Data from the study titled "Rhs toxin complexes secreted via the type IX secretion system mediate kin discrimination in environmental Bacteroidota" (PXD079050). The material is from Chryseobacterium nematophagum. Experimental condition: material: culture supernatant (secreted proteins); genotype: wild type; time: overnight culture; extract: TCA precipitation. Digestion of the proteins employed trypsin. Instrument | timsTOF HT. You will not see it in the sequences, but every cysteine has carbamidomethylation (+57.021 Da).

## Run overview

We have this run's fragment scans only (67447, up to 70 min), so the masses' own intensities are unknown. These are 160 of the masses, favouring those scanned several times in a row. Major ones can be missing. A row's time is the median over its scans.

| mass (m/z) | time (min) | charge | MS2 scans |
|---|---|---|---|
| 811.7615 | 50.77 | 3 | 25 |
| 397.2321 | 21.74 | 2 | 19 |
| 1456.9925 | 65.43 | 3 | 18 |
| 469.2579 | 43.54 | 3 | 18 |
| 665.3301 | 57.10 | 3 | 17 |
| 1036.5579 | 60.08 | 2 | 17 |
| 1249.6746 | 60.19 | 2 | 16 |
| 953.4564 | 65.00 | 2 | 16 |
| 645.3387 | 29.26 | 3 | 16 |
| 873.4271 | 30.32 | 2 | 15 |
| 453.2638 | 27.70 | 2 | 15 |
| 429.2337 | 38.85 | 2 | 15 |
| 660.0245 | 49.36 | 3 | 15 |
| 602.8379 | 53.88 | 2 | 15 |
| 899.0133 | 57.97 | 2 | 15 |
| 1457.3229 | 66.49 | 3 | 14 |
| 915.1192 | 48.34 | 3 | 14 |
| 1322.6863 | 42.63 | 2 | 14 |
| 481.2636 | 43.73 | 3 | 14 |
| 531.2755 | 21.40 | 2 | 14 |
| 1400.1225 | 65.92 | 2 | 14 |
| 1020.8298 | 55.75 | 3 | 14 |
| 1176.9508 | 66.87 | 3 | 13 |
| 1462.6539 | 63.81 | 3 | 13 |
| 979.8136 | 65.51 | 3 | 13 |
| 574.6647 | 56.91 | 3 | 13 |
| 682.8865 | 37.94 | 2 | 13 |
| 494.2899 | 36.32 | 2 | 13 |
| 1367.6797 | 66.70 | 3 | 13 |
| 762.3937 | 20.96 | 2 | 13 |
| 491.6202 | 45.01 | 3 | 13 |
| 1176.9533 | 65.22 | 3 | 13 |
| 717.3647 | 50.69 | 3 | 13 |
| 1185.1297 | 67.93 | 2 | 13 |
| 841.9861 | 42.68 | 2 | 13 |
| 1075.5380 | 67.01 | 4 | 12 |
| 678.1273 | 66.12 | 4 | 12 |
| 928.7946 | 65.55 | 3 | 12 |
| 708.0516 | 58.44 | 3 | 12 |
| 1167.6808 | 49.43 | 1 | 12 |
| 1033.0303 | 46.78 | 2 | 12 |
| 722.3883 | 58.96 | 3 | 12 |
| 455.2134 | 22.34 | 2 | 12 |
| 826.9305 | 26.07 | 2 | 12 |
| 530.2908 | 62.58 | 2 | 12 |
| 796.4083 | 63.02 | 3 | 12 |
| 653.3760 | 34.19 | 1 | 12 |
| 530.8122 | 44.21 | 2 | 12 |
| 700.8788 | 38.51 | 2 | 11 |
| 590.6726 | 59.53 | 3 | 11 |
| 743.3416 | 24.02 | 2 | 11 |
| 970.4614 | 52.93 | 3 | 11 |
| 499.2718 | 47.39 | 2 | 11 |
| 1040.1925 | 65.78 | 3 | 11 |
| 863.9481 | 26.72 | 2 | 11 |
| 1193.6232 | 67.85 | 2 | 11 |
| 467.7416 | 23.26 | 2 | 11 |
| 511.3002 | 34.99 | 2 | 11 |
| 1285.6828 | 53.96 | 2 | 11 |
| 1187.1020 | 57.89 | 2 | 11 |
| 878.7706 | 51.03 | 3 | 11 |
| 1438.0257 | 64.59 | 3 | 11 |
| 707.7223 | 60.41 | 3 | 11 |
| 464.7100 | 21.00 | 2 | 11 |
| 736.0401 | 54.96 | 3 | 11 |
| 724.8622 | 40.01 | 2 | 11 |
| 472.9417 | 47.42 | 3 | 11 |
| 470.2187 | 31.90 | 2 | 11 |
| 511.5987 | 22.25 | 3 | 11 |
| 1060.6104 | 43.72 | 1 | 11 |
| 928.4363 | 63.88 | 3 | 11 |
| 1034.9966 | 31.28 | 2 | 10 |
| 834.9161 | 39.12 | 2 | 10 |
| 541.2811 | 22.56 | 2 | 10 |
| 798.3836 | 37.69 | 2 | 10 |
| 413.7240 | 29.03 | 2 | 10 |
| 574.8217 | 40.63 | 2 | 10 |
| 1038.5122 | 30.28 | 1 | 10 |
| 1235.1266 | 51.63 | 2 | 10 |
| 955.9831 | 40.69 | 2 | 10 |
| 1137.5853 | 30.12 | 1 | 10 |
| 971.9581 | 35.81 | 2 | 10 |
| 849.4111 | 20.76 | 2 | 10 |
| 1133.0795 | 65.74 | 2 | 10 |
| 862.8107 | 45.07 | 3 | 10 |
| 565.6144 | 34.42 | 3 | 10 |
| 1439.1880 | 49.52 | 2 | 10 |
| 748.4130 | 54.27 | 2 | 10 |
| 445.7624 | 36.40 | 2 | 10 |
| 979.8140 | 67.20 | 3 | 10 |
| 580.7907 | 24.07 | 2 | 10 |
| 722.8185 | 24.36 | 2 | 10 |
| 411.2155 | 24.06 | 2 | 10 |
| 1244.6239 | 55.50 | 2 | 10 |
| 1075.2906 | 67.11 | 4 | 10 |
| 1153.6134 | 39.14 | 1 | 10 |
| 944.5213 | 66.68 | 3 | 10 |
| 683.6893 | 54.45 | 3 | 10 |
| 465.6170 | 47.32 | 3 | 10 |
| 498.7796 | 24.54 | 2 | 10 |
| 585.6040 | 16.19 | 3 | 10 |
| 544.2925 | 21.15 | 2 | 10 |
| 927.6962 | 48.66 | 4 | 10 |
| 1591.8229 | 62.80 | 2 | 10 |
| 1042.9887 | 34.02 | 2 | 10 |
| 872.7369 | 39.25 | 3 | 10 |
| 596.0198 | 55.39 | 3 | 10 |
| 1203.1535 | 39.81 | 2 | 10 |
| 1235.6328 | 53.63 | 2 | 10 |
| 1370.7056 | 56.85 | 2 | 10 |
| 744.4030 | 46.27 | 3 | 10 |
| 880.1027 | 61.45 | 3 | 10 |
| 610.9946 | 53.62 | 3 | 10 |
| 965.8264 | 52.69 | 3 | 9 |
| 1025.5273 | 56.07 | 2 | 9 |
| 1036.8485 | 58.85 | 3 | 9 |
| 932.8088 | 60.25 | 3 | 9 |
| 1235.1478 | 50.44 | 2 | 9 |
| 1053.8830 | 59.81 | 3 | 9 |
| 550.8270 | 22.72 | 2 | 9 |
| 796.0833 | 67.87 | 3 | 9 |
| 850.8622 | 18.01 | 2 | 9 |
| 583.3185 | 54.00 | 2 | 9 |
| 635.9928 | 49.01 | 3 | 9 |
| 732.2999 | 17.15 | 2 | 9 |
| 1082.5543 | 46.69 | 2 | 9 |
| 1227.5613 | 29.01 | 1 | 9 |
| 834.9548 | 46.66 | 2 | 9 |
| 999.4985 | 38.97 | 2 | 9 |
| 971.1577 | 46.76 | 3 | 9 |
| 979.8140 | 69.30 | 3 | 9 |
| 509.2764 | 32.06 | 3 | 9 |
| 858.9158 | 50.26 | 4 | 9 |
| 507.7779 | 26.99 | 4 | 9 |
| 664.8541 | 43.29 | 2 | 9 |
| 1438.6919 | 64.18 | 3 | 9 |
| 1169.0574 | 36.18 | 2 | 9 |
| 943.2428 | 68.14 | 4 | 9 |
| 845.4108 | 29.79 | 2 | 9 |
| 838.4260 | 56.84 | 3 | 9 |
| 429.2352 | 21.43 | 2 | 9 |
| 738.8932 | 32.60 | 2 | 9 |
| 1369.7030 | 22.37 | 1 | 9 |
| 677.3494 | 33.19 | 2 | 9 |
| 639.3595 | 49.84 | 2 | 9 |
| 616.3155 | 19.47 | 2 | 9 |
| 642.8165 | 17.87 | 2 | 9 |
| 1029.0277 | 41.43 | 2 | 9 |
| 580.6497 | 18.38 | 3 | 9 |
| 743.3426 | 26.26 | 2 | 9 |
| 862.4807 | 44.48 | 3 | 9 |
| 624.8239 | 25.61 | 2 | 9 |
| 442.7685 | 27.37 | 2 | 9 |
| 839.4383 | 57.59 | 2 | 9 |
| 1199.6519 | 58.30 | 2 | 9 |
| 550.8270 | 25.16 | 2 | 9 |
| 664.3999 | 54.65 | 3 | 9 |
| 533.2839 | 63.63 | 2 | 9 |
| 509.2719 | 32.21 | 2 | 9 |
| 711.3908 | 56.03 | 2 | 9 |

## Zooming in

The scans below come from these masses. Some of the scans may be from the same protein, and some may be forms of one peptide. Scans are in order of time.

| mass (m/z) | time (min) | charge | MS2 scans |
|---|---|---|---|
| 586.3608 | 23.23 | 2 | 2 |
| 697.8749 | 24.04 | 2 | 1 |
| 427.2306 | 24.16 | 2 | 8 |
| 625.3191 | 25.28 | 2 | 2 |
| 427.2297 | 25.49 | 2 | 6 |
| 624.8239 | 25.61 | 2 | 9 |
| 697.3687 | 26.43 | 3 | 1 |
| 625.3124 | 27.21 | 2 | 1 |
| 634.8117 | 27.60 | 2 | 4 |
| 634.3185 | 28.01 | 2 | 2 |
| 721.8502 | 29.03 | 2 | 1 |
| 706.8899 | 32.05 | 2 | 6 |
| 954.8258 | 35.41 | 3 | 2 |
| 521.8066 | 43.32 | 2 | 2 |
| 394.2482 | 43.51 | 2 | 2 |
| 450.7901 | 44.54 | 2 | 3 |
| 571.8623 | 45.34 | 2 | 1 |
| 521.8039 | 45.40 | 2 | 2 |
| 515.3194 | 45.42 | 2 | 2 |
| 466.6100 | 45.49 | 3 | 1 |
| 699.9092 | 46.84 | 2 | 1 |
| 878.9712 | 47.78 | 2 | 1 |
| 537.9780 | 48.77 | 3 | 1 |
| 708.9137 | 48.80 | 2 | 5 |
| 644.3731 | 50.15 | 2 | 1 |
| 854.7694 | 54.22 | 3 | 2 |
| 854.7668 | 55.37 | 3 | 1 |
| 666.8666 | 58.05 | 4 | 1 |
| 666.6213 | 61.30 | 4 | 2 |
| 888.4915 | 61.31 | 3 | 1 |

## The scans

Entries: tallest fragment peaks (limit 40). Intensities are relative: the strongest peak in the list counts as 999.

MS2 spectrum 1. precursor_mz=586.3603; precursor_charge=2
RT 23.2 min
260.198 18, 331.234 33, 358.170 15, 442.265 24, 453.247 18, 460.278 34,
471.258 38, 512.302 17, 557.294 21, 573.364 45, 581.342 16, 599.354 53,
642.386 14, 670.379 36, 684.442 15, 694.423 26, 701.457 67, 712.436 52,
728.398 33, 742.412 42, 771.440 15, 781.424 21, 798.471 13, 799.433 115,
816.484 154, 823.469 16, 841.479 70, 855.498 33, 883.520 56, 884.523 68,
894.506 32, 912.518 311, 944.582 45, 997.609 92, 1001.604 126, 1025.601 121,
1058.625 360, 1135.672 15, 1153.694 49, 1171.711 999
Peak labels: none
Suggested sequence: unidentified

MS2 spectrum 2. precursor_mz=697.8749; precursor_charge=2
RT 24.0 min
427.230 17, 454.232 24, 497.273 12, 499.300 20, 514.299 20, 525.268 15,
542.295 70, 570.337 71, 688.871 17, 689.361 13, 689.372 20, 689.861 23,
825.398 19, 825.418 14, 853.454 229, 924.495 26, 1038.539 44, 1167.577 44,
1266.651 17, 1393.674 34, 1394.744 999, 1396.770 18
Peak labels:
499.300 y4+
570.337 y5+ +A
853.454 y8+ +PAD
427.230 y8++
924.495 y9+ +A
1038.539 y10+ +N
1167.577 y11+ +E
1266.651 y12+ +V
542.295 b5+
825.418 b8+ +PAD
454.232 b4-NH3+
525.268 b5-NH3+
514.299 a5+
688.871 precursor-H2O++
689.361 precursor-NH3++
1394.744 precursor+
689.372 precursor-H2O++ M+1
Suggested sequence: KVENAPADAPNIR (prob. 99%)
Source protein: DUF4377 domain-containing protein (D1632_13640, A0A3M7LC77)

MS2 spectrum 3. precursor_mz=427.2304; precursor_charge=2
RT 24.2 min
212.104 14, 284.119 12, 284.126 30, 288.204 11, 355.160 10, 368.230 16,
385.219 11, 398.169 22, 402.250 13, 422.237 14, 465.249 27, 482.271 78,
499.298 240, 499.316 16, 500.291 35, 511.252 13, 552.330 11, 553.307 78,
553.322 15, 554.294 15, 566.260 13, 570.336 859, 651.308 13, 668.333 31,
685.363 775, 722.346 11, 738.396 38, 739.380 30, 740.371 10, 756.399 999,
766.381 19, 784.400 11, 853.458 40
Against scan 2, this peptide measures about 541.29 Da lighter. The peaks in common include that scan's y4+ and y5+. Moved by the same mass: that scan's b8+ to 284.126 (b3+ here).
Peak labels:
288.204 y2+ +IR
402.250 y3+ +N
499.298 y4+ +P
570.336 y5+ +A
685.363 y6+ +D
756.399 y7+ +A
284.126 b3+ +PAD
355.160 b4+ +A
566.260 b6+ +PN
385.219 y3-NH3+
482.271 y4-NH3+
553.307 y5-NH3+
668.333 y6-NH3+
738.396 y7-H2O+
739.380 y7-NH3+
853.458 precursor+
212.104 int PN
398.169 int DAPN
Suggested sequence: PADAPNIR (prob. 99%)
Source protein: DUF4377 domain-containing protein (D1632_13640, A0A3M7LC77)

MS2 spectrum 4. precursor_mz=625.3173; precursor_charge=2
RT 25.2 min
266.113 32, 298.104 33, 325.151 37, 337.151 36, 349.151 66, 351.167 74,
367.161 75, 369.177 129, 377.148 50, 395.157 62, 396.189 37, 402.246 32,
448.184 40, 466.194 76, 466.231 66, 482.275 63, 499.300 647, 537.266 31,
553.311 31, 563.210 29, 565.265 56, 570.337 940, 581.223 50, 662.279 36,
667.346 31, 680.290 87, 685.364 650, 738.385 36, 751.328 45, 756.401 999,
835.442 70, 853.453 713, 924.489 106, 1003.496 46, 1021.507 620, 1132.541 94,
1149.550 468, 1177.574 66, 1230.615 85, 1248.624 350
Compared with scan 2, the neutral mass is about 145.12 Da lighter. Recurring here: that scan's y4+, y5+, y8+ and y9+. Shifted by that mass: scan 2's b8+ to 680.290 (b7+ here).
Peak labels:
402.246 y3+ +NIR
499.300 y4+ +P
570.337 y5+ +A
685.364 y6+ +D
756.401 y7+ +A
853.453 y8+ +P
924.489 y9+ +A
1021.507 y10+ +N[Ammonia-loss]
565.265 b6+
680.290 b7+ +D
751.328 b8+ +A
482.275 y4-NH3+
553.311 y5-NH3+
738.385 y7-H2O+
835.442 y8-H2O+
1003.496 y10-H2O+
1132.541 y11-H2O+
662.279 b7-H2O+
537.266 a6+
266.113 int N[Ammonia-loss]AP
298.104 int EN[Ammonia-loss]A
337.151 int N[Ammonia-loss]APA
395.157 int EN[Ammonia-loss]AP
Suggested sequence: VEN[Ammonia-loss]APADAPNIR (prob. 75%) / another sequence or form (prob. 25%)
Source protein: DUF4377 domain-containing protein (D1632_13640, A0A3M7LC77), if the peptide is right

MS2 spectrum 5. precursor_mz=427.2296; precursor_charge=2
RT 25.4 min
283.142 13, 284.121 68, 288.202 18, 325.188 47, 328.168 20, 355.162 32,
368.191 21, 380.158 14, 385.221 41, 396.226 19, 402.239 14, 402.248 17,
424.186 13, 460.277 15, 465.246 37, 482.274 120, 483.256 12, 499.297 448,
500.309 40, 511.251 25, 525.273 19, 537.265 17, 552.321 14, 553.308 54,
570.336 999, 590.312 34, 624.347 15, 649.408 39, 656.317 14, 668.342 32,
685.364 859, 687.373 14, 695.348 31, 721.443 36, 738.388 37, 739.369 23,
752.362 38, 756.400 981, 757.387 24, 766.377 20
Same precursor as scan 3. Recurring here: scan 3's b3+, b4+, y2+, y3+, y4+, y5+, y6+ and y7+.
Peak labels:
288.202 y2+ +IR
402.248 y3+ +N
499.297 y4+ +P
570.336 y5+ +A
685.364 y6+ +D
756.400 y7+ +A
284.121 b3+ +PAD
355.162 b4+ +A
385.221 y3-NH3+
482.274 y4-NH3+
553.308 y5-NH3+
668.342 y6-NH3+
738.388 y7-H2O+
739.369 y7-NH3+
283.142 int APN
325.188 int PNI
396.226 int APNI
Suggested sequence: PADAPNIR (prob. 99%)
Source protein: DUF4377 domain-containing protein (D1632_13640, A0A3M7LC77)

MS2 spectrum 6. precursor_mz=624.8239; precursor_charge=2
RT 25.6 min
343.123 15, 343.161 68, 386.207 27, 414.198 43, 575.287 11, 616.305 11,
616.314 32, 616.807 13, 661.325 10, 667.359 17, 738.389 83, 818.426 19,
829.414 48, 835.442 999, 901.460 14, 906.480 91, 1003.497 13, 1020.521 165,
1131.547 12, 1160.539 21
Peak labels:
667.359 y6+
738.389 y7+ +A
835.442 y8+ +P
906.480 y9+ +A
1020.521 y10+ +N
575.287 y11++ +E
343.161 b3+ +VEN
414.198 b4+ +A
1003.497 y10-NH3+
1131.547 y11-H2O+
616.305 precursor-NH3++
616.807 precursor-NH3++ M+1
Suggested sequence: VENAPAD[Dehydrated]APNIR (prob. 80%) / another sequence or form (prob. 20%)
Source protein: DUF4377 domain-containing protein (D1632_13640, A0A3M7LC77), if the peptide is right

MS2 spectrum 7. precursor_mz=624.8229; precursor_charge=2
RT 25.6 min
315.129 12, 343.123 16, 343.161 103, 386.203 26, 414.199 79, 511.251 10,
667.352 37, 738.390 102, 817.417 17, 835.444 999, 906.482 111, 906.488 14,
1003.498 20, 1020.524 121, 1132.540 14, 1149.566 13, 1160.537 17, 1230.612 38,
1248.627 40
Peak labels:
667.352 y6+
738.390 y7+ +A
835.444 y8+ +P
906.482 y9+ +A
1020.524 y10+ +N
1149.566 y11+ +E
343.161 b3+ +VEN
414.199 b4+ +A
511.251 b5+ +P
1003.498 y10-NH3+
1132.540 y11-NH3+
386.203 a4+
1248.627 precursor+
315.129 int ENA
Suggested sequence: VENAPAD[Dehydrated]APNIR (prob. 80%) / another sequence or form (prob. 20%)
Source protein: DUF4377 domain-containing protein (D1632_13640, A0A3M7LC77), if the peptide is right

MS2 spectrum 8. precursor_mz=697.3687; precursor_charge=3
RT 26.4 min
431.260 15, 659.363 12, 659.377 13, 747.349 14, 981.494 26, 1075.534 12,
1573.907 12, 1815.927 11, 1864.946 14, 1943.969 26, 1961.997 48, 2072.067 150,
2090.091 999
Peak labels:
431.260 y4+
659.377 y6+ +VE
1864.946 y17+
1961.997 y18+ +P
981.494 y18++
1075.534 b10+
1815.927 b17+
1943.969 b18+ +Q
2090.091 precursor+
Suggested sequence: KPANIETSSFNNKVEGVQK (prob. 90%)
Source protein: Uncharacterized protein (D1632_04940, A0A3M7LCN5)

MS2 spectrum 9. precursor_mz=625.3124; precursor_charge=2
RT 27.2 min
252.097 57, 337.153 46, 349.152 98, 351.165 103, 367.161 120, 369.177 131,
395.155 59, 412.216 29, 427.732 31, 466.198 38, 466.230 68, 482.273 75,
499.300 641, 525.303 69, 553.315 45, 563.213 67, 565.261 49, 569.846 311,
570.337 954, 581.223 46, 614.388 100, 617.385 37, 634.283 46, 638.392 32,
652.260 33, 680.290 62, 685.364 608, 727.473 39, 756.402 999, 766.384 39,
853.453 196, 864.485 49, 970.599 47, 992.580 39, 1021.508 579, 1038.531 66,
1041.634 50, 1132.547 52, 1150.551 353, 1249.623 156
Compared with scan 2, the neutral mass is about 145.12 Da lighter. Recurring here: that scan's y4+, y5+ and y8+. Shifted by that mass: that scan's b8+ to 680.290 (b7+ here).
Peak labels:
499.300 y4+
570.337 y5+ +A
685.364 y6+ +D
756.402 y7+ +A
853.453 y8+ +P
1021.508 y10+ +N[Ammonia-loss]A
1150.551 y11+ +E
565.261 b6+
680.290 b7+ +D
482.273 y4-NH3+
553.315 y5-NH3+
1132.547 y11-H2O+
1249.623 precursor+
337.153 int N[Ammonia-loss]APA
395.155 int EN[Ammonia-loss]AP
Suggested sequence: VEN[Ammonia-loss]APADAPNIR (prob. 75%) / another sequence or form (prob. 25%)
Source protein: DUF4377 domain-containing protein (D1632_13640, A0A3M7LC77), if the peptide is right

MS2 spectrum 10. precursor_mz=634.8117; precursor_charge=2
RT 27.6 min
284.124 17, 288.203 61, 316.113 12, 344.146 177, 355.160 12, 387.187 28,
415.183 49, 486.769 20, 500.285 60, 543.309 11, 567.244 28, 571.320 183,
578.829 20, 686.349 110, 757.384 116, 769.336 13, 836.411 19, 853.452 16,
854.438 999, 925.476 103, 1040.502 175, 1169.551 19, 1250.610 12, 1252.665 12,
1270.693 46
Peak labels:
288.203 y2+ +IR
500.285 y4+ +PN[Deamidated]
571.320 y5+ +A
686.349 y6+ +D
757.384 y7+ +A
854.438 y8+ +P
925.476 y9+ +A
1040.502 y10+ +N[Deamidated]
1169.551 y11+ +E
344.146 b3+ +VEN[Deamidated]
415.183 b4+ +A
769.336 b8+
387.187 a4+
284.124 int N[Deamidated]AP
316.113 int EN[Deamidated]A
355.160 int N[Deamidated]APA
567.244 int PADAPN[Deamidated]
Suggested sequence: VEN[Deamidated]APADAPN[Deamidated]IR (prob. 99%)
Source protein: DUF4377 domain-containing protein (D1632_13640, A0A3M7LC77)

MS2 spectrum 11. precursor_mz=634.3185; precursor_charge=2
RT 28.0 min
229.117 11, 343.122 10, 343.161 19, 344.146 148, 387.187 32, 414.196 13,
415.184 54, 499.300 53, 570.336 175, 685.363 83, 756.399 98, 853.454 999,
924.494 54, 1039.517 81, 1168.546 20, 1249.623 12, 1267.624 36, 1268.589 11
Compared with scan 10, this peptide measures about 0.99 Da lighter. The peaks in common include scan 10's b3+ and b4+. Shifted by that mass: scan 10's y4+ to 499.300, y5+ to 570.336, y6+ to 685.363, y7+ to 756.399, y8+ to 853.454.
Peak labels:
499.300 y4+
570.336 y5+ +A
685.363 y6+ +D
756.399 y7+ +A
853.454 y8+ +P
924.494 y9+ +A
1039.517 y10+ +N[Deamidated]
1168.546 y11+ +E
229.117 b2+ +VE
344.146 b3+ +N[Deamidated]
415.184 b4+ +A
387.187 a4+
1267.624 precursor+
Suggested sequence: VEN[Deamidated]APADAPNIR (prob. 99%)
Source protein: DUF4377 domain-containing protein (D1632_13640, A0A3M7LC77)

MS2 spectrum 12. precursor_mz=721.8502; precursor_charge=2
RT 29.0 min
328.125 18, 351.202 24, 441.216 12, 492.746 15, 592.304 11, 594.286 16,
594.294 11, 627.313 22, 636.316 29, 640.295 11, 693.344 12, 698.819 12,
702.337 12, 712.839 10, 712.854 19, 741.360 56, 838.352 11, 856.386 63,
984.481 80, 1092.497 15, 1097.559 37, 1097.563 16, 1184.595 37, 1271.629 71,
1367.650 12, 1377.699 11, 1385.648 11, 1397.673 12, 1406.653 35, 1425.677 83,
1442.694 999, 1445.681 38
Peak labels:
351.202 y3+ +GFK
594.286 y5+ +NE
741.360 y6+ +F
856.386 y7+ +D
984.481 y8+ +K
492.746 y8++
1097.563 y9+ +I
1184.595 y10+ +S
1271.629 y11+ +S
636.316 y11++
1385.648 y12+ +N
693.344 y12++
702.337 b7+
1092.497 b10+ +FNE
627.313 y11-H2O++
1367.650 y12-H2O+
328.125 b4-H2O+
441.216 b5-H2O+
640.295 b12-NH3++
712.839 precursor-H2O++
1442.694 precursor+
Suggested sequence: GNSSIKDFNEGFK (prob. 99%)
Source protein: Uncharacterized protein (D1632_04940, A0A3M7LCN5)

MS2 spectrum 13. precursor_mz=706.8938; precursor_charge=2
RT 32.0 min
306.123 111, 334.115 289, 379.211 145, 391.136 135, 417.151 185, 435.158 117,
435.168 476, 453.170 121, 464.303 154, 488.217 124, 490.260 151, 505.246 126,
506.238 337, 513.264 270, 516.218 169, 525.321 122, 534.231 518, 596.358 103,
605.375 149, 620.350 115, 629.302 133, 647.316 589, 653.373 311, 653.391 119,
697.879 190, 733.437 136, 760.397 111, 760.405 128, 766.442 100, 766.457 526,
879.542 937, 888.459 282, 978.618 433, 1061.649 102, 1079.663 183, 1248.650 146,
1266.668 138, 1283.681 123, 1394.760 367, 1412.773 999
Peak labels: none
Suggested sequence: no peptide assigned

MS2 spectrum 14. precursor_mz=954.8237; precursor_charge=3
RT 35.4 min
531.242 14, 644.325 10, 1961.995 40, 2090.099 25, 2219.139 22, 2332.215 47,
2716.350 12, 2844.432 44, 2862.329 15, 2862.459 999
Peak labels:
1961.995 y18+
2090.099 y19+ +K
2219.139 y20+ +E
2332.215 y21+ +L
531.242 b5+
644.325 b6+ +L
2716.350 b25+
2862.459 precursor+
Suggested sequence: TSDNILEKPANIETSSFNNKVEGVQK (prob. 60%) / another sequence or form (prob. 40%)
Source protein: Uncharacterized protein (D1632_04940, A0A3M7LCN5), if the peptide is right

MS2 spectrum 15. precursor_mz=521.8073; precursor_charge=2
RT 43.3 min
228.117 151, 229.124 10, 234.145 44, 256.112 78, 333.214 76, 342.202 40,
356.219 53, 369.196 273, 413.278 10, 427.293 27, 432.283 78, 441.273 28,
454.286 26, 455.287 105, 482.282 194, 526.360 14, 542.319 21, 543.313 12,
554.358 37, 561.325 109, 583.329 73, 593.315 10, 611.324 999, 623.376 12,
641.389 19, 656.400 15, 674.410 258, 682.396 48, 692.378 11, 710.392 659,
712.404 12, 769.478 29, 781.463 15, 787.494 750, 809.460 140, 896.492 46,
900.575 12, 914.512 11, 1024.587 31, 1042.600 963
Peak labels: none
Suggested sequence: no reliable match

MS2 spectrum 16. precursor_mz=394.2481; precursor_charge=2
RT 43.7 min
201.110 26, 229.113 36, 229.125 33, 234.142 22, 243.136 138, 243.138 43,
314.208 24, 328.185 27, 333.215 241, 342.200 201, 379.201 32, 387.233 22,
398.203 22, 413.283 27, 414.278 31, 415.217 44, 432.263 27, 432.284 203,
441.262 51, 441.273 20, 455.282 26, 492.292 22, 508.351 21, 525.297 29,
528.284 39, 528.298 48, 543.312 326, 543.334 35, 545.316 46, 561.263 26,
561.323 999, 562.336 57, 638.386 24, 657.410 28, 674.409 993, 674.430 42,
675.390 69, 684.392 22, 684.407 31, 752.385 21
Peak labels:
234.142 y2+ +SK
333.215 y3+ +V
432.284 y4+ +V
561.323 y5+ +E
674.409 y6+ +L
455.282 b4+
414.278 y4-H2O+
543.312 y5-H2O+
243.136 int LE
328.185 int EVV
342.200 int LEV
415.217 int EVVS
441.273 int LEVV
Suggested sequence: LLEVVSK (prob. 99%)
Source protein: DUF4377 domain-containing protein (D1632_13640, A0A3M7LC77)

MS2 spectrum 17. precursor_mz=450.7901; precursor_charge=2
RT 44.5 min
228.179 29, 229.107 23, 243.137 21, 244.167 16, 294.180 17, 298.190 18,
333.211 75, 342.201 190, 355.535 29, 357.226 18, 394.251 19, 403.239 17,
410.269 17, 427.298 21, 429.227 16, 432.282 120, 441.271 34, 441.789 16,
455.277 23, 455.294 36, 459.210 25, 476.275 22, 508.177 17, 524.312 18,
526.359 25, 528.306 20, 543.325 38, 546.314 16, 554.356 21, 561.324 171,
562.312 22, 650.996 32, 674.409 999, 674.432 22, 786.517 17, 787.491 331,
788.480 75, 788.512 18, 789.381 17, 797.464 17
Relative to scan 16, this peptide measures about 113.08 Da heavier. Recurring here: that scan's y3+, y4+, y5+ and y6+.
Peak labels:
333.211 y3+ +VSK
432.282 y4+ +V
561.324 y5+ +E
674.409 y6+ +L
787.491 y7+ +L
394.251 y7++
441.789 precursor-H2O++
342.201 int LEV
441.271 int LEVV
Suggested sequence: ILLEVVSK (prob. 99%)
Source protein: DUF4377 domain-containing protein (D1632_13640, A0A3M7LC77)

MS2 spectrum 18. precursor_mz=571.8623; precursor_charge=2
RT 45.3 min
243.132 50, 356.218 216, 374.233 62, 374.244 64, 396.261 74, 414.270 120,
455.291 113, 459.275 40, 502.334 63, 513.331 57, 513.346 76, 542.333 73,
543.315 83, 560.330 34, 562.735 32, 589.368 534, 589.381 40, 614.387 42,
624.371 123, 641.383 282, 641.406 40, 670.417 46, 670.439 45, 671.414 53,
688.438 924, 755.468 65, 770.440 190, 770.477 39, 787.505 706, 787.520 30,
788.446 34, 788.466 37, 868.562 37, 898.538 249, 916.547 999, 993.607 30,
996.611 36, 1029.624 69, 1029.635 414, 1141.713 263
Against scan 16, the neutral mass is about 355.23 Da heavier. Shared peaks include scan 16's b4+. Shifted by that mass: scan 16's y2+ to 589.368 (y5+ here), y3+ to 688.438 (y6+ here), y4+ to 787.505 (y7+ here), y5+ to 916.547 (y8+ here), y6+ to 1029.635 (y9+ here).
Peak labels:
374.244 y3+ +VQK
502.334 y4+ +K
589.368 y5+ +S
688.438 y6+ +V
787.505 y7+ +V
916.547 y8+ +E
1029.635 y9+ +L
356.218 b3+ +LLE
455.291 b4+ +V
641.383 b6+ +VS
868.562 b8+ +KV
996.611 b9+ +Q
670.417 y6-H2O+
671.414 y6-NH3+
770.477 y7-NH3+
898.538 y8-H2O+
414.270 int VVSK
Suggested sequence: LLEVVSKVQK (prob. 99%)
Source protein: DUF4377 domain-containing protein (D1632_13640, A0A3M7LC77)

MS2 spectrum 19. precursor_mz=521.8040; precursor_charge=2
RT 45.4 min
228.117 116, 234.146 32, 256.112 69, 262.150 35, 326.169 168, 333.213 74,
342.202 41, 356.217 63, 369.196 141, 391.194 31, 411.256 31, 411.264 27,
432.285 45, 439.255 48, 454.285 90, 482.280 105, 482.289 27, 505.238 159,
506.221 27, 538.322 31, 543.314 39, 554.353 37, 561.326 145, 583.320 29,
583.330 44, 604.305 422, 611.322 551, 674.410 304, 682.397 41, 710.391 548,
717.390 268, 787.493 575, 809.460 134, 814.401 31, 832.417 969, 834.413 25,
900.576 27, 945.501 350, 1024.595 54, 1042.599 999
Peak labels: none
Suggested sequence: unassigned

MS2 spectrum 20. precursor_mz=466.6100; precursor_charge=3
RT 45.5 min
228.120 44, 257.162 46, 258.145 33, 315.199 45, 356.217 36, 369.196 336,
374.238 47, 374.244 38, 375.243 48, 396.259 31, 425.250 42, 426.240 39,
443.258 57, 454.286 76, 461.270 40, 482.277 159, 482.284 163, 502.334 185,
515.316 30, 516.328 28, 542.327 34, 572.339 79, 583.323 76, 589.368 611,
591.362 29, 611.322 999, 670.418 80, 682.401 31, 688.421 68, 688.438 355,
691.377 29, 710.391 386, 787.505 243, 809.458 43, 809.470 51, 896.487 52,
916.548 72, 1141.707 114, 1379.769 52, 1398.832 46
Peak labels: none
Suggested sequence: unidentified

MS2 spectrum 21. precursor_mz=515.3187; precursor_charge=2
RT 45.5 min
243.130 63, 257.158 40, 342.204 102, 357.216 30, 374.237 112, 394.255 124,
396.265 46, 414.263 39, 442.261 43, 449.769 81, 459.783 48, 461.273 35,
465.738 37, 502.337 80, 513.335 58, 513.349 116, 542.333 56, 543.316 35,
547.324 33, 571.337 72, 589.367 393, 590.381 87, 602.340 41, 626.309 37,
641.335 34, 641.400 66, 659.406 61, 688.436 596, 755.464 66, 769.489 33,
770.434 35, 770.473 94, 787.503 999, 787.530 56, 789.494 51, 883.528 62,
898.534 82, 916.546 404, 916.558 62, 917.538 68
Against scan 18, this peptide measures about 113.09 Da lighter. Recurring here: that scan's y3+, y4+, y5+, y6+, y7+ and y8+. Moved by the same mass: scan 18's b3+ to 243.130 (b2+ here), b4+ to 342.204 (b3+ here), b8+ to 755.464 (b7+ here), b9+ to 883.528 (b8+ here).
Peak labels:
374.237 y3+ +VQK
502.337 y4+ +K
589.367 y5+ +S
688.436 y6+ +V
787.503 y7+ +V
394.255 y7++
916.546 y8+ +E
243.130 b2+ +LE
342.204 b3+ +V
755.464 b7+
883.528 b8+ +Q
442.261 b8++
357.216 y3-NH3+
769.489 y7-H2O+
770.473 y7-NH3+
898.534 y8-H2O+
449.769 y8-H2O++
Suggested sequence: LEVVSKVQK (prob. 99%)
Source protein: DUF4377 domain-containing protein (D1632_13640, A0A3M7LC77)

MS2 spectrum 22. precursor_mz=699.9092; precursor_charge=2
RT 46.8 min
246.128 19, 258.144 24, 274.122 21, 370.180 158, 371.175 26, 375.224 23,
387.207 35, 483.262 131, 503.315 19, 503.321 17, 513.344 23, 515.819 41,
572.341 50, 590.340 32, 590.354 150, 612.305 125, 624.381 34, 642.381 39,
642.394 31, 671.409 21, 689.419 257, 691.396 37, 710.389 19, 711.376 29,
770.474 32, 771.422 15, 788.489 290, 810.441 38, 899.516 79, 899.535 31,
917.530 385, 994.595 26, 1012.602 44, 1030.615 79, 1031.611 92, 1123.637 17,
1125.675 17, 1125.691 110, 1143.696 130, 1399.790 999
Peak labels: none
Suggested sequence: unknown

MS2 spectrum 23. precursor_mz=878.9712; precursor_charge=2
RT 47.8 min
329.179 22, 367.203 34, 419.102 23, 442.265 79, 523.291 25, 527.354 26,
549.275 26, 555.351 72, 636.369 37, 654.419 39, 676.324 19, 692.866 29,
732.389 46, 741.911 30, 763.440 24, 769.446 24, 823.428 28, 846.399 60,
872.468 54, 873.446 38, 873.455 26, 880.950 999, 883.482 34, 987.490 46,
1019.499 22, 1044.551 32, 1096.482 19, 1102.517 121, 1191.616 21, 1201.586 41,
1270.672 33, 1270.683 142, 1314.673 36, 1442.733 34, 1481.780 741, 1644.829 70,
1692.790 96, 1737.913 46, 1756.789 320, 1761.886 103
Peak labels: none
Suggested sequence: no reliable match
Seems to contain ions of: LSLQIVDNPVQNGMVK (2+, m/z 877.98): b4+ 442.265, b5+ 555.351, b6+ 654.419, b7+ 769.446, y8+ 872.468

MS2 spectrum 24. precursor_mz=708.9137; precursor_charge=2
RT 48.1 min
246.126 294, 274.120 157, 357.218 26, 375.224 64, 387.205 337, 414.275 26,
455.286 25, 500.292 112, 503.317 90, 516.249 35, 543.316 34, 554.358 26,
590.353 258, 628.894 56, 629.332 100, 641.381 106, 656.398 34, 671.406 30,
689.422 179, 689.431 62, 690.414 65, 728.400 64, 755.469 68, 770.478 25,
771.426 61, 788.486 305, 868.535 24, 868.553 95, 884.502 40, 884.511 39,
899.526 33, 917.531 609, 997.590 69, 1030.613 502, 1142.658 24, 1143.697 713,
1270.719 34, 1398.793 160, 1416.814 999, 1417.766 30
Peak labels:
375.224 y3+ +VQ[Deamidated]K
503.317 y4+ +K
590.353 y5+ +S
689.422 y6+ +V
788.486 y7+ +V
917.531 y8+ +E
1030.613 y9+ +L
1143.697 y10+ +L
628.894 y11++ +I
274.120 b2+ +CI
387.205 b3+ +L
500.292 b4+ +L
629.332 b5+ +E
728.400 b6+ +V
1270.719 b11+
671.406 y6-H2O+
770.478 y7-H2O+
899.526 y8-H2O+
246.126 a2+
1416.814 precursor+
455.286 int LLEV
Suggested sequence: CILLEVVSKVQ[Deamidated]K (prob. 90%)
Source protein: DUF4377 domain-containing protein (D1632_13640, A0A3M7LC77)

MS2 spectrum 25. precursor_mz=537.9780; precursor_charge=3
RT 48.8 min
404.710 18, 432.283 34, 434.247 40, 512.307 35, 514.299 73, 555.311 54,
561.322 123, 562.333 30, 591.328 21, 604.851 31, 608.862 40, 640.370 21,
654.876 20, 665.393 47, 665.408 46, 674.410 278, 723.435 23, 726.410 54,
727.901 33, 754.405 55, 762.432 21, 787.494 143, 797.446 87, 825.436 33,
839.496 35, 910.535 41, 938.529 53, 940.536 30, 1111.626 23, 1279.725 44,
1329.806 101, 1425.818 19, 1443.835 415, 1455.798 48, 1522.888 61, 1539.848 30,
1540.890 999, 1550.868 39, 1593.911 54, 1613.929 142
Against scan 17, the neutral mass is about 711.35 Da heavier. Recurring here: scan 17's y4+, y5+, y6+ and y7+.
Peak labels:
432.283 y4+
561.322 y5+ +E
674.410 y6+ +L
787.494 y7+ +L
608.862 y10++ +RCI
1329.806 y11+ +I
665.393 y11++
1443.835 y12+ +N
1540.890 y13+ +P
514.299 y13+++
825.436 b7+
938.529 b8+ +L
1279.725 b11+ +LEV
640.370 b11++
1425.818 y12-H2O+
1522.888 y13-H2O+
762.432 y13-NH3++
404.710 b7-NH3++
797.446 a7+
910.535 a8+
754.405 int PNIRCI
Suggested sequence: APNIRCILLEVVSK (prob. 99%)
Source protein: DUF4377 domain-containing protein (D1632_13640, A0A3M7LC77)

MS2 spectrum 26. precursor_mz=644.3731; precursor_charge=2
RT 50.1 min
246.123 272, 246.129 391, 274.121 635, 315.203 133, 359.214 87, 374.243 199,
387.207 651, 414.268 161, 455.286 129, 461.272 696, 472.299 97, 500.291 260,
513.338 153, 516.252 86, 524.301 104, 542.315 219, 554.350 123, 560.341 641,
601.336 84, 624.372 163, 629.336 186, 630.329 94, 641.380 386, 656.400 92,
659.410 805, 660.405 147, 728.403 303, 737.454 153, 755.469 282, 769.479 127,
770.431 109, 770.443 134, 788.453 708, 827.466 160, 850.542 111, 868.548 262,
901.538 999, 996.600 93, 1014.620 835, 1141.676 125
Compared with scan 24, this peptide measures about 129.08 Da lighter. Shared peaks include scan 24's b2+, b3+, b4+, b5+ and b6+. Shifted by that mass: scan 24's y4+ to 374.243 (y3+ here), y5+ to 461.272 (y4+ here), y6+ to 560.341 (y5+ here), y7+ to 659.410 (y6+ here), y8+ to 788.453 (y7+ here).
Peak labels:
374.243 y3+ +KVQ
461.272 y4+ +S
560.341 y5+ +V
659.410 y6+ +V
788.453 y7+ +E
901.538 y8+ +L
1014.620 y9+ +L
274.121 b2+ +CI
387.207 b3+ +L
500.291 b4+ +L
629.336 b5+ +E
728.403 b6+ +V
827.466 b7+ +V
1141.676 b10+ +SKV
770.443 y7-H2O+
246.129 a2+
359.214 a3+
472.299 a4+
601.336 a5+
315.203 int VSK
455.286 int LLEV
Suggested sequence: CILLEVVSKVQ (prob. 99%)
Source protein: DUF4377 domain-containing protein (D1632_13640, A0A3M7LC77)

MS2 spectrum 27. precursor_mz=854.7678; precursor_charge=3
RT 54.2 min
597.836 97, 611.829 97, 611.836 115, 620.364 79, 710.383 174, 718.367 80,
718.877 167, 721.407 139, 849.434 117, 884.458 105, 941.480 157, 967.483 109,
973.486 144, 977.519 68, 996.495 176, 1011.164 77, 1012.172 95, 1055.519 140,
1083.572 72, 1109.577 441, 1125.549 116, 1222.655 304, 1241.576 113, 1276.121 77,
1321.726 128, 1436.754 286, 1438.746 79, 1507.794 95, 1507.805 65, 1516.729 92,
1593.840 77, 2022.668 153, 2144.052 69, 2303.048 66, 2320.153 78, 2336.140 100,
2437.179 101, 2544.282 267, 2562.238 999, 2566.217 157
Peak labels:
710.383 y6+
884.458 y8+ +SS
941.480 y9+ +G
1055.519 y10+ +N
1241.576 y12+ +DA
849.434 b7+
996.495 b8+ +F
1109.577 b9+ +I
1222.655 b10+ +L
611.836 b10++
1321.726 b11+ +V
1436.754 b12+ +D
718.877 b12++
1507.794 b13+ +A
718.367 y14-H2O++
Suggested sequence: IQIDNHQFILVDANGSSPFATFK (prob. 90%)
Source protein: Uncharacterized protein (D1632_04940, A0A3M7LCN5)

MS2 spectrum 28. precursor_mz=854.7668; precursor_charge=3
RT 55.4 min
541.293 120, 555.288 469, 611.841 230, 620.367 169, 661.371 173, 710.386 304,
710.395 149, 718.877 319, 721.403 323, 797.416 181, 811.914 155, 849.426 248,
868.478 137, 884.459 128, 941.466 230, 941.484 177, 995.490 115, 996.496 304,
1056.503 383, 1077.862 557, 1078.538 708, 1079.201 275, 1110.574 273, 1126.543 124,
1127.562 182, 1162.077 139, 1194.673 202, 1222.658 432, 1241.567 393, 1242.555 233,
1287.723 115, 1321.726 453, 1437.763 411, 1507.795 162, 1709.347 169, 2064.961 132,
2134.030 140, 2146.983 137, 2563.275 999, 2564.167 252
The same precursor as scan 27. Shared peaks include that scan's b10++, b11+, b12++, b13+, y6+, y8+, y9+ and y12+.
Peak labels:
710.386 y6+
797.416 y7+ +S
884.459 y8+ +S
941.466 y9+ +G
1126.543 y11+ +AN
1241.567 y12+ +D
849.426 b7+
996.496 b8+ +F
555.288 b9++ +I
1222.658 b10+ +L
611.841 b10++
1321.726 b11+ +V
661.371 b11++
718.877 b12++ +D
1507.795 b13+ +A
Suggested sequence: IQIDNHQFILVDANGSSPFATFK (prob. 99%)
Source protein: Uncharacterized protein (D1632_04940, A0A3M7LCN5)

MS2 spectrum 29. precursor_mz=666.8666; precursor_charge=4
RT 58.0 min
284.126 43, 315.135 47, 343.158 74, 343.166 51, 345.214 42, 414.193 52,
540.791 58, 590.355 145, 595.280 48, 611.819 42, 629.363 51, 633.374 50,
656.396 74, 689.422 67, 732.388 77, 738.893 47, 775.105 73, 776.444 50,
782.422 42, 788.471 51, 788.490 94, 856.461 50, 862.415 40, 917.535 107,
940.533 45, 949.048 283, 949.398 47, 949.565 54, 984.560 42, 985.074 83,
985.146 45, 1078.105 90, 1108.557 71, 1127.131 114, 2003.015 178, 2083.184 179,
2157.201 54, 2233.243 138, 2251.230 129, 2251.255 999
Relative to scan 24, this peptide measures about 1247.62 Da heavier. Recurring here: scan 24's y5+, y6+, y7+ and y8+.
Peak labels:
590.355 y5+
689.422 y6+ +V
345.214 y6++
788.490 y7+ +V
917.535 y8+ +E
949.048 y16++
984.560 y17++ +A
2083.184 y18+ +D
2251.255 y20+ +PA
343.158 b3+ +VEN
414.193 b4+ +A
940.533 y16-NH3++
2233.243 y20-H2O+
284.126 int PAD
Suggested sequence: VENAPADAPNIRCILLEVVSKVQ[Deamidated]K (prob. 85%) / another sequence or form (prob. 15%)
Source protein: DUF4377 domain-containing protein (D1632_13640, A0A3M7LC77)

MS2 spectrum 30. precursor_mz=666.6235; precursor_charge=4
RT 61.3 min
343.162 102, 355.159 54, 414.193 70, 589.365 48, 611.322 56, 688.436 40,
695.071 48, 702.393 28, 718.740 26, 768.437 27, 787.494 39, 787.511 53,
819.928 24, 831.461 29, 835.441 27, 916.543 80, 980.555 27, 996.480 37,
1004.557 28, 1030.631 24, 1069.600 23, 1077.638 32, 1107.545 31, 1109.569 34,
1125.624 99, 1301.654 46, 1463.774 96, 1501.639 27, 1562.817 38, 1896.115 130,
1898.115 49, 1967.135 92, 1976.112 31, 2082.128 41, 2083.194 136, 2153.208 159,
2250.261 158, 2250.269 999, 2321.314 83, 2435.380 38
Relative to scan 29, this peptide measures about 0.97 Da lighter. The peaks in common include that scan's b3+ and b4+. Moved by the same mass: scan 29's y6+ to 688.436, y7+ to 787.511, y8+ to 916.543, y20+ to 2250.261.
Peak labels:
589.365 y5+
688.436 y6+ +V
787.511 y7+ +V
916.543 y8+ +E
1896.115 y16+
1967.135 y17+ +A
2153.208 y19+ +AD
2250.261 y20+ +P
1125.624 y20++
2321.314 y21+ +A
2435.380 y22+ +N
343.162 b3+ +VEN
414.193 b4+ +A
355.159 int APAD
Suggested sequence: VENAPADAPNIRCILLEVVSKVQK (prob. 90%)
Source protein: DUF4377 domain-containing protein (D1632_13640, A0A3M7LC77)

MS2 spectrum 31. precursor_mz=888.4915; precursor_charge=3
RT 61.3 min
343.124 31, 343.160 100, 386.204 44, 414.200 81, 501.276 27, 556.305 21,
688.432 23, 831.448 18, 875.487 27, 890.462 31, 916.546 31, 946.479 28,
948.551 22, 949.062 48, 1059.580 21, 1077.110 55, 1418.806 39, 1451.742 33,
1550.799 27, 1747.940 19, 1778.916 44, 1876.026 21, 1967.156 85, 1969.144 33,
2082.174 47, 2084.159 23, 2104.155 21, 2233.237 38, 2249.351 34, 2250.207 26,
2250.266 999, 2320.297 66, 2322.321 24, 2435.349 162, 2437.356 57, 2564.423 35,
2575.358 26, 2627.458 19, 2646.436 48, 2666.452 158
Same neutral mass as scan 30, at another charge and at about the same time. Shared peaks include scan 30's b3+, b4+, y6+, y8+, y17+, y20+ and y22+.
Peak labels:
688.432 y6+
916.546 y8+ +EV
948.551 y16++
1967.156 y17+ +A
2082.174 y18+ +D
1077.110 y19++ +A
2250.266 y20+ +P
2435.349 y22+ +NA
2564.423 y23+ +E
343.160 b3+ +VEN
414.200 b4+ +A
1747.940 b16+
2233.237 y20-NH3+
386.204 a4+
Suggested sequence: VENAPADAPNIRCILLEVVSKVQK (prob. 90%)
Source protein: DUF4377 domain-containing protein (D1632_13640, A0A3M7LC77)

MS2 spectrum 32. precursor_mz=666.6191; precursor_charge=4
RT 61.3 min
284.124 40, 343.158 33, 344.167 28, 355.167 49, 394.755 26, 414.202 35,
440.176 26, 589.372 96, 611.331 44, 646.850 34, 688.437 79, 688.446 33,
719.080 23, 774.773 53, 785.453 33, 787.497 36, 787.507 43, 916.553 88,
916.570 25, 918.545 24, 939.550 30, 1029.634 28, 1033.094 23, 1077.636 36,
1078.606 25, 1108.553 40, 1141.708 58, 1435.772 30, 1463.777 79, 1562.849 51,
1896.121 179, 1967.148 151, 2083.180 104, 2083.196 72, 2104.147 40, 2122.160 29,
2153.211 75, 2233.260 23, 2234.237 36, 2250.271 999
The same neutral mass as scan 31, in a different charge state and at about the same time. The peaks in common include that scan's b3+, b4+, y6+, y8+, y17+ and y20+.
Peak labels:
589.372 y5+
688.437 y6+ +V
787.507 y7+ +V
916.553 y8+ +E
1029.634 y9+ +L
1896.121 y16+
1967.148 y17+ +A
2153.211 y19+ +AD
2250.271 y20+ +P
343.158 b3+ +VEN
414.202 b4+ +A
939.550 y16-H2O++
1033.094 y18-NH3++
2233.260 y20-NH3+
284.124 int PAD
Suggested sequence: VENAPADAPNIRCILLEVVSKVQK (prob. 90%)
Source protein: DUF4377 domain-containing protein (D1632_13640, A0A3M7LC77)

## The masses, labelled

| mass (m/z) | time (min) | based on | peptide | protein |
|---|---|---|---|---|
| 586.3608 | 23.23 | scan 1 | not assigned | - |
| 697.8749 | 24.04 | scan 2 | KVENAPADAPNIR | DUF4377 domain-containing protein (A0A3M7LC77) |
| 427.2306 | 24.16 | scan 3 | PADAPNIR | DUF4377 domain-containing protein (A0A3M7LC77) |
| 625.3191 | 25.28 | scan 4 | VEN[Ammonia-loss]APADAPNIR (uncertain) | DUF4377 domain-containing protein (A0A3M7LC77), if the peptide is right |
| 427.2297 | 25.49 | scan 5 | PADAPNIR | DUF4377 domain-containing protein (A0A3M7LC77) |
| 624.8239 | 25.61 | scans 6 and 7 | VENAPAD[Dehydrated]APNIR (uncertain) | DUF4377 domain-containing protein (A0A3M7LC77), if the peptide is right |
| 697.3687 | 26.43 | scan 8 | KPANIETSSFNNKVEGVQK | Uncharacterized protein (A0A3M7LCN5) |
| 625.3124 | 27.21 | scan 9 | VEN[Ammonia-loss]APADAPNIR (uncertain) | DUF4377 domain-containing protein (A0A3M7LC77), if the peptide is right |
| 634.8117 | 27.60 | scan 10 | VEN[Deamidated]APADAPN[Deamidated]IR | DUF4377 domain-containing protein (A0A3M7LC77) |
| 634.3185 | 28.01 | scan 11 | VEN[Deamidated]APADAPNIR | DUF4377 domain-containing protein (A0A3M7LC77) |
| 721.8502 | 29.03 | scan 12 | GNSSIKDFNEGFK | Uncharacterized protein (A0A3M7LCN5) |
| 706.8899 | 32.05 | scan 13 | not assigned | - |
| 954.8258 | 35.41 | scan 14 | TSDNILEKPANIETSSFNNKVEGVQK (uncertain) | Uncharacterized protein (A0A3M7LCN5), if the peptide is right |
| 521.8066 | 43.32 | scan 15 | not assigned | - |
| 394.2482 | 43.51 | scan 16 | LLEVVSK | DUF4377 domain-containing protein (A0A3M7LC77) |
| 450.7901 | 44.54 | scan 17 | ILLEVVSK | DUF4377 domain-containing protein (A0A3M7LC77) |
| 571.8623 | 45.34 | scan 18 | LLEVVSKVQK | DUF4377 domain-containing protein (A0A3M7LC77) |
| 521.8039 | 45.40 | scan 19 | not assigned | - |
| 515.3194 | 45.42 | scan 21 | LEVVSKVQK | DUF4377 domain-containing protein (A0A3M7LC77) |
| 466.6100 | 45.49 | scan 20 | not assigned | - |
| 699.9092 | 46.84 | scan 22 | not assigned | - |
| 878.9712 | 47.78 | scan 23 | not assigned | - |
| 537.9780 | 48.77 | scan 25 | APNIRCILLEVVSK | DUF4377 domain-containing protein (A0A3M7LC77) |
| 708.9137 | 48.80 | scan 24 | CILLEVVSKVQ[Deamidated]K | DUF4377 domain-containing protein (A0A3M7LC77) |
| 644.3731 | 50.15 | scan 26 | CILLEVVSKVQ | DUF4377 domain-containing protein (A0A3M7LC77) |
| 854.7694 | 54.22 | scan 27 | IQIDNHQFILVDANGSSPFATFK | Uncharacterized protein (A0A3M7LCN5) |
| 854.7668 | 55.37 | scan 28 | IQIDNHQFILVDANGSSPFATFK | Uncharacterized protein (A0A3M7LCN5) |
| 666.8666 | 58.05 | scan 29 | VENAPADAPNIRCILLEVVSKVQ[Deamidated]K | DUF4377 domain-containing protein (A0A3M7LC77) |
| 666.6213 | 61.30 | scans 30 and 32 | VENAPADAPNIRCILLEVVSKVQK | DUF4377 domain-containing protein (A0A3M7LC77) |
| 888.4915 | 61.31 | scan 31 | VENAPADAPNIRCILLEVVSKVQK | DUF4377 domain-containing protein (A0A3M7LC77) |

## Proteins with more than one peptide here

- Scans 2, 3, 5, 10, 11, 16, 17, 18, 21, 24, 25, 26, 29, 30, 31 and 32: 11 peptides of DUF4377 domain-containing protein (D1632_13640, A0A3M7LC77). These scans cover residues 47-71 of its 71 residues. Scans 4, 6, 7 and 9 may belong here too.
- Scans 8, 12, 27 and 28: 3 peptides of Uncharacterized protein (D1632_04940, A0A3M7LCN5). These scans cover residues 109-121, 157-175 and 186-208 of its 254 residues. Scan 14 may belong here too.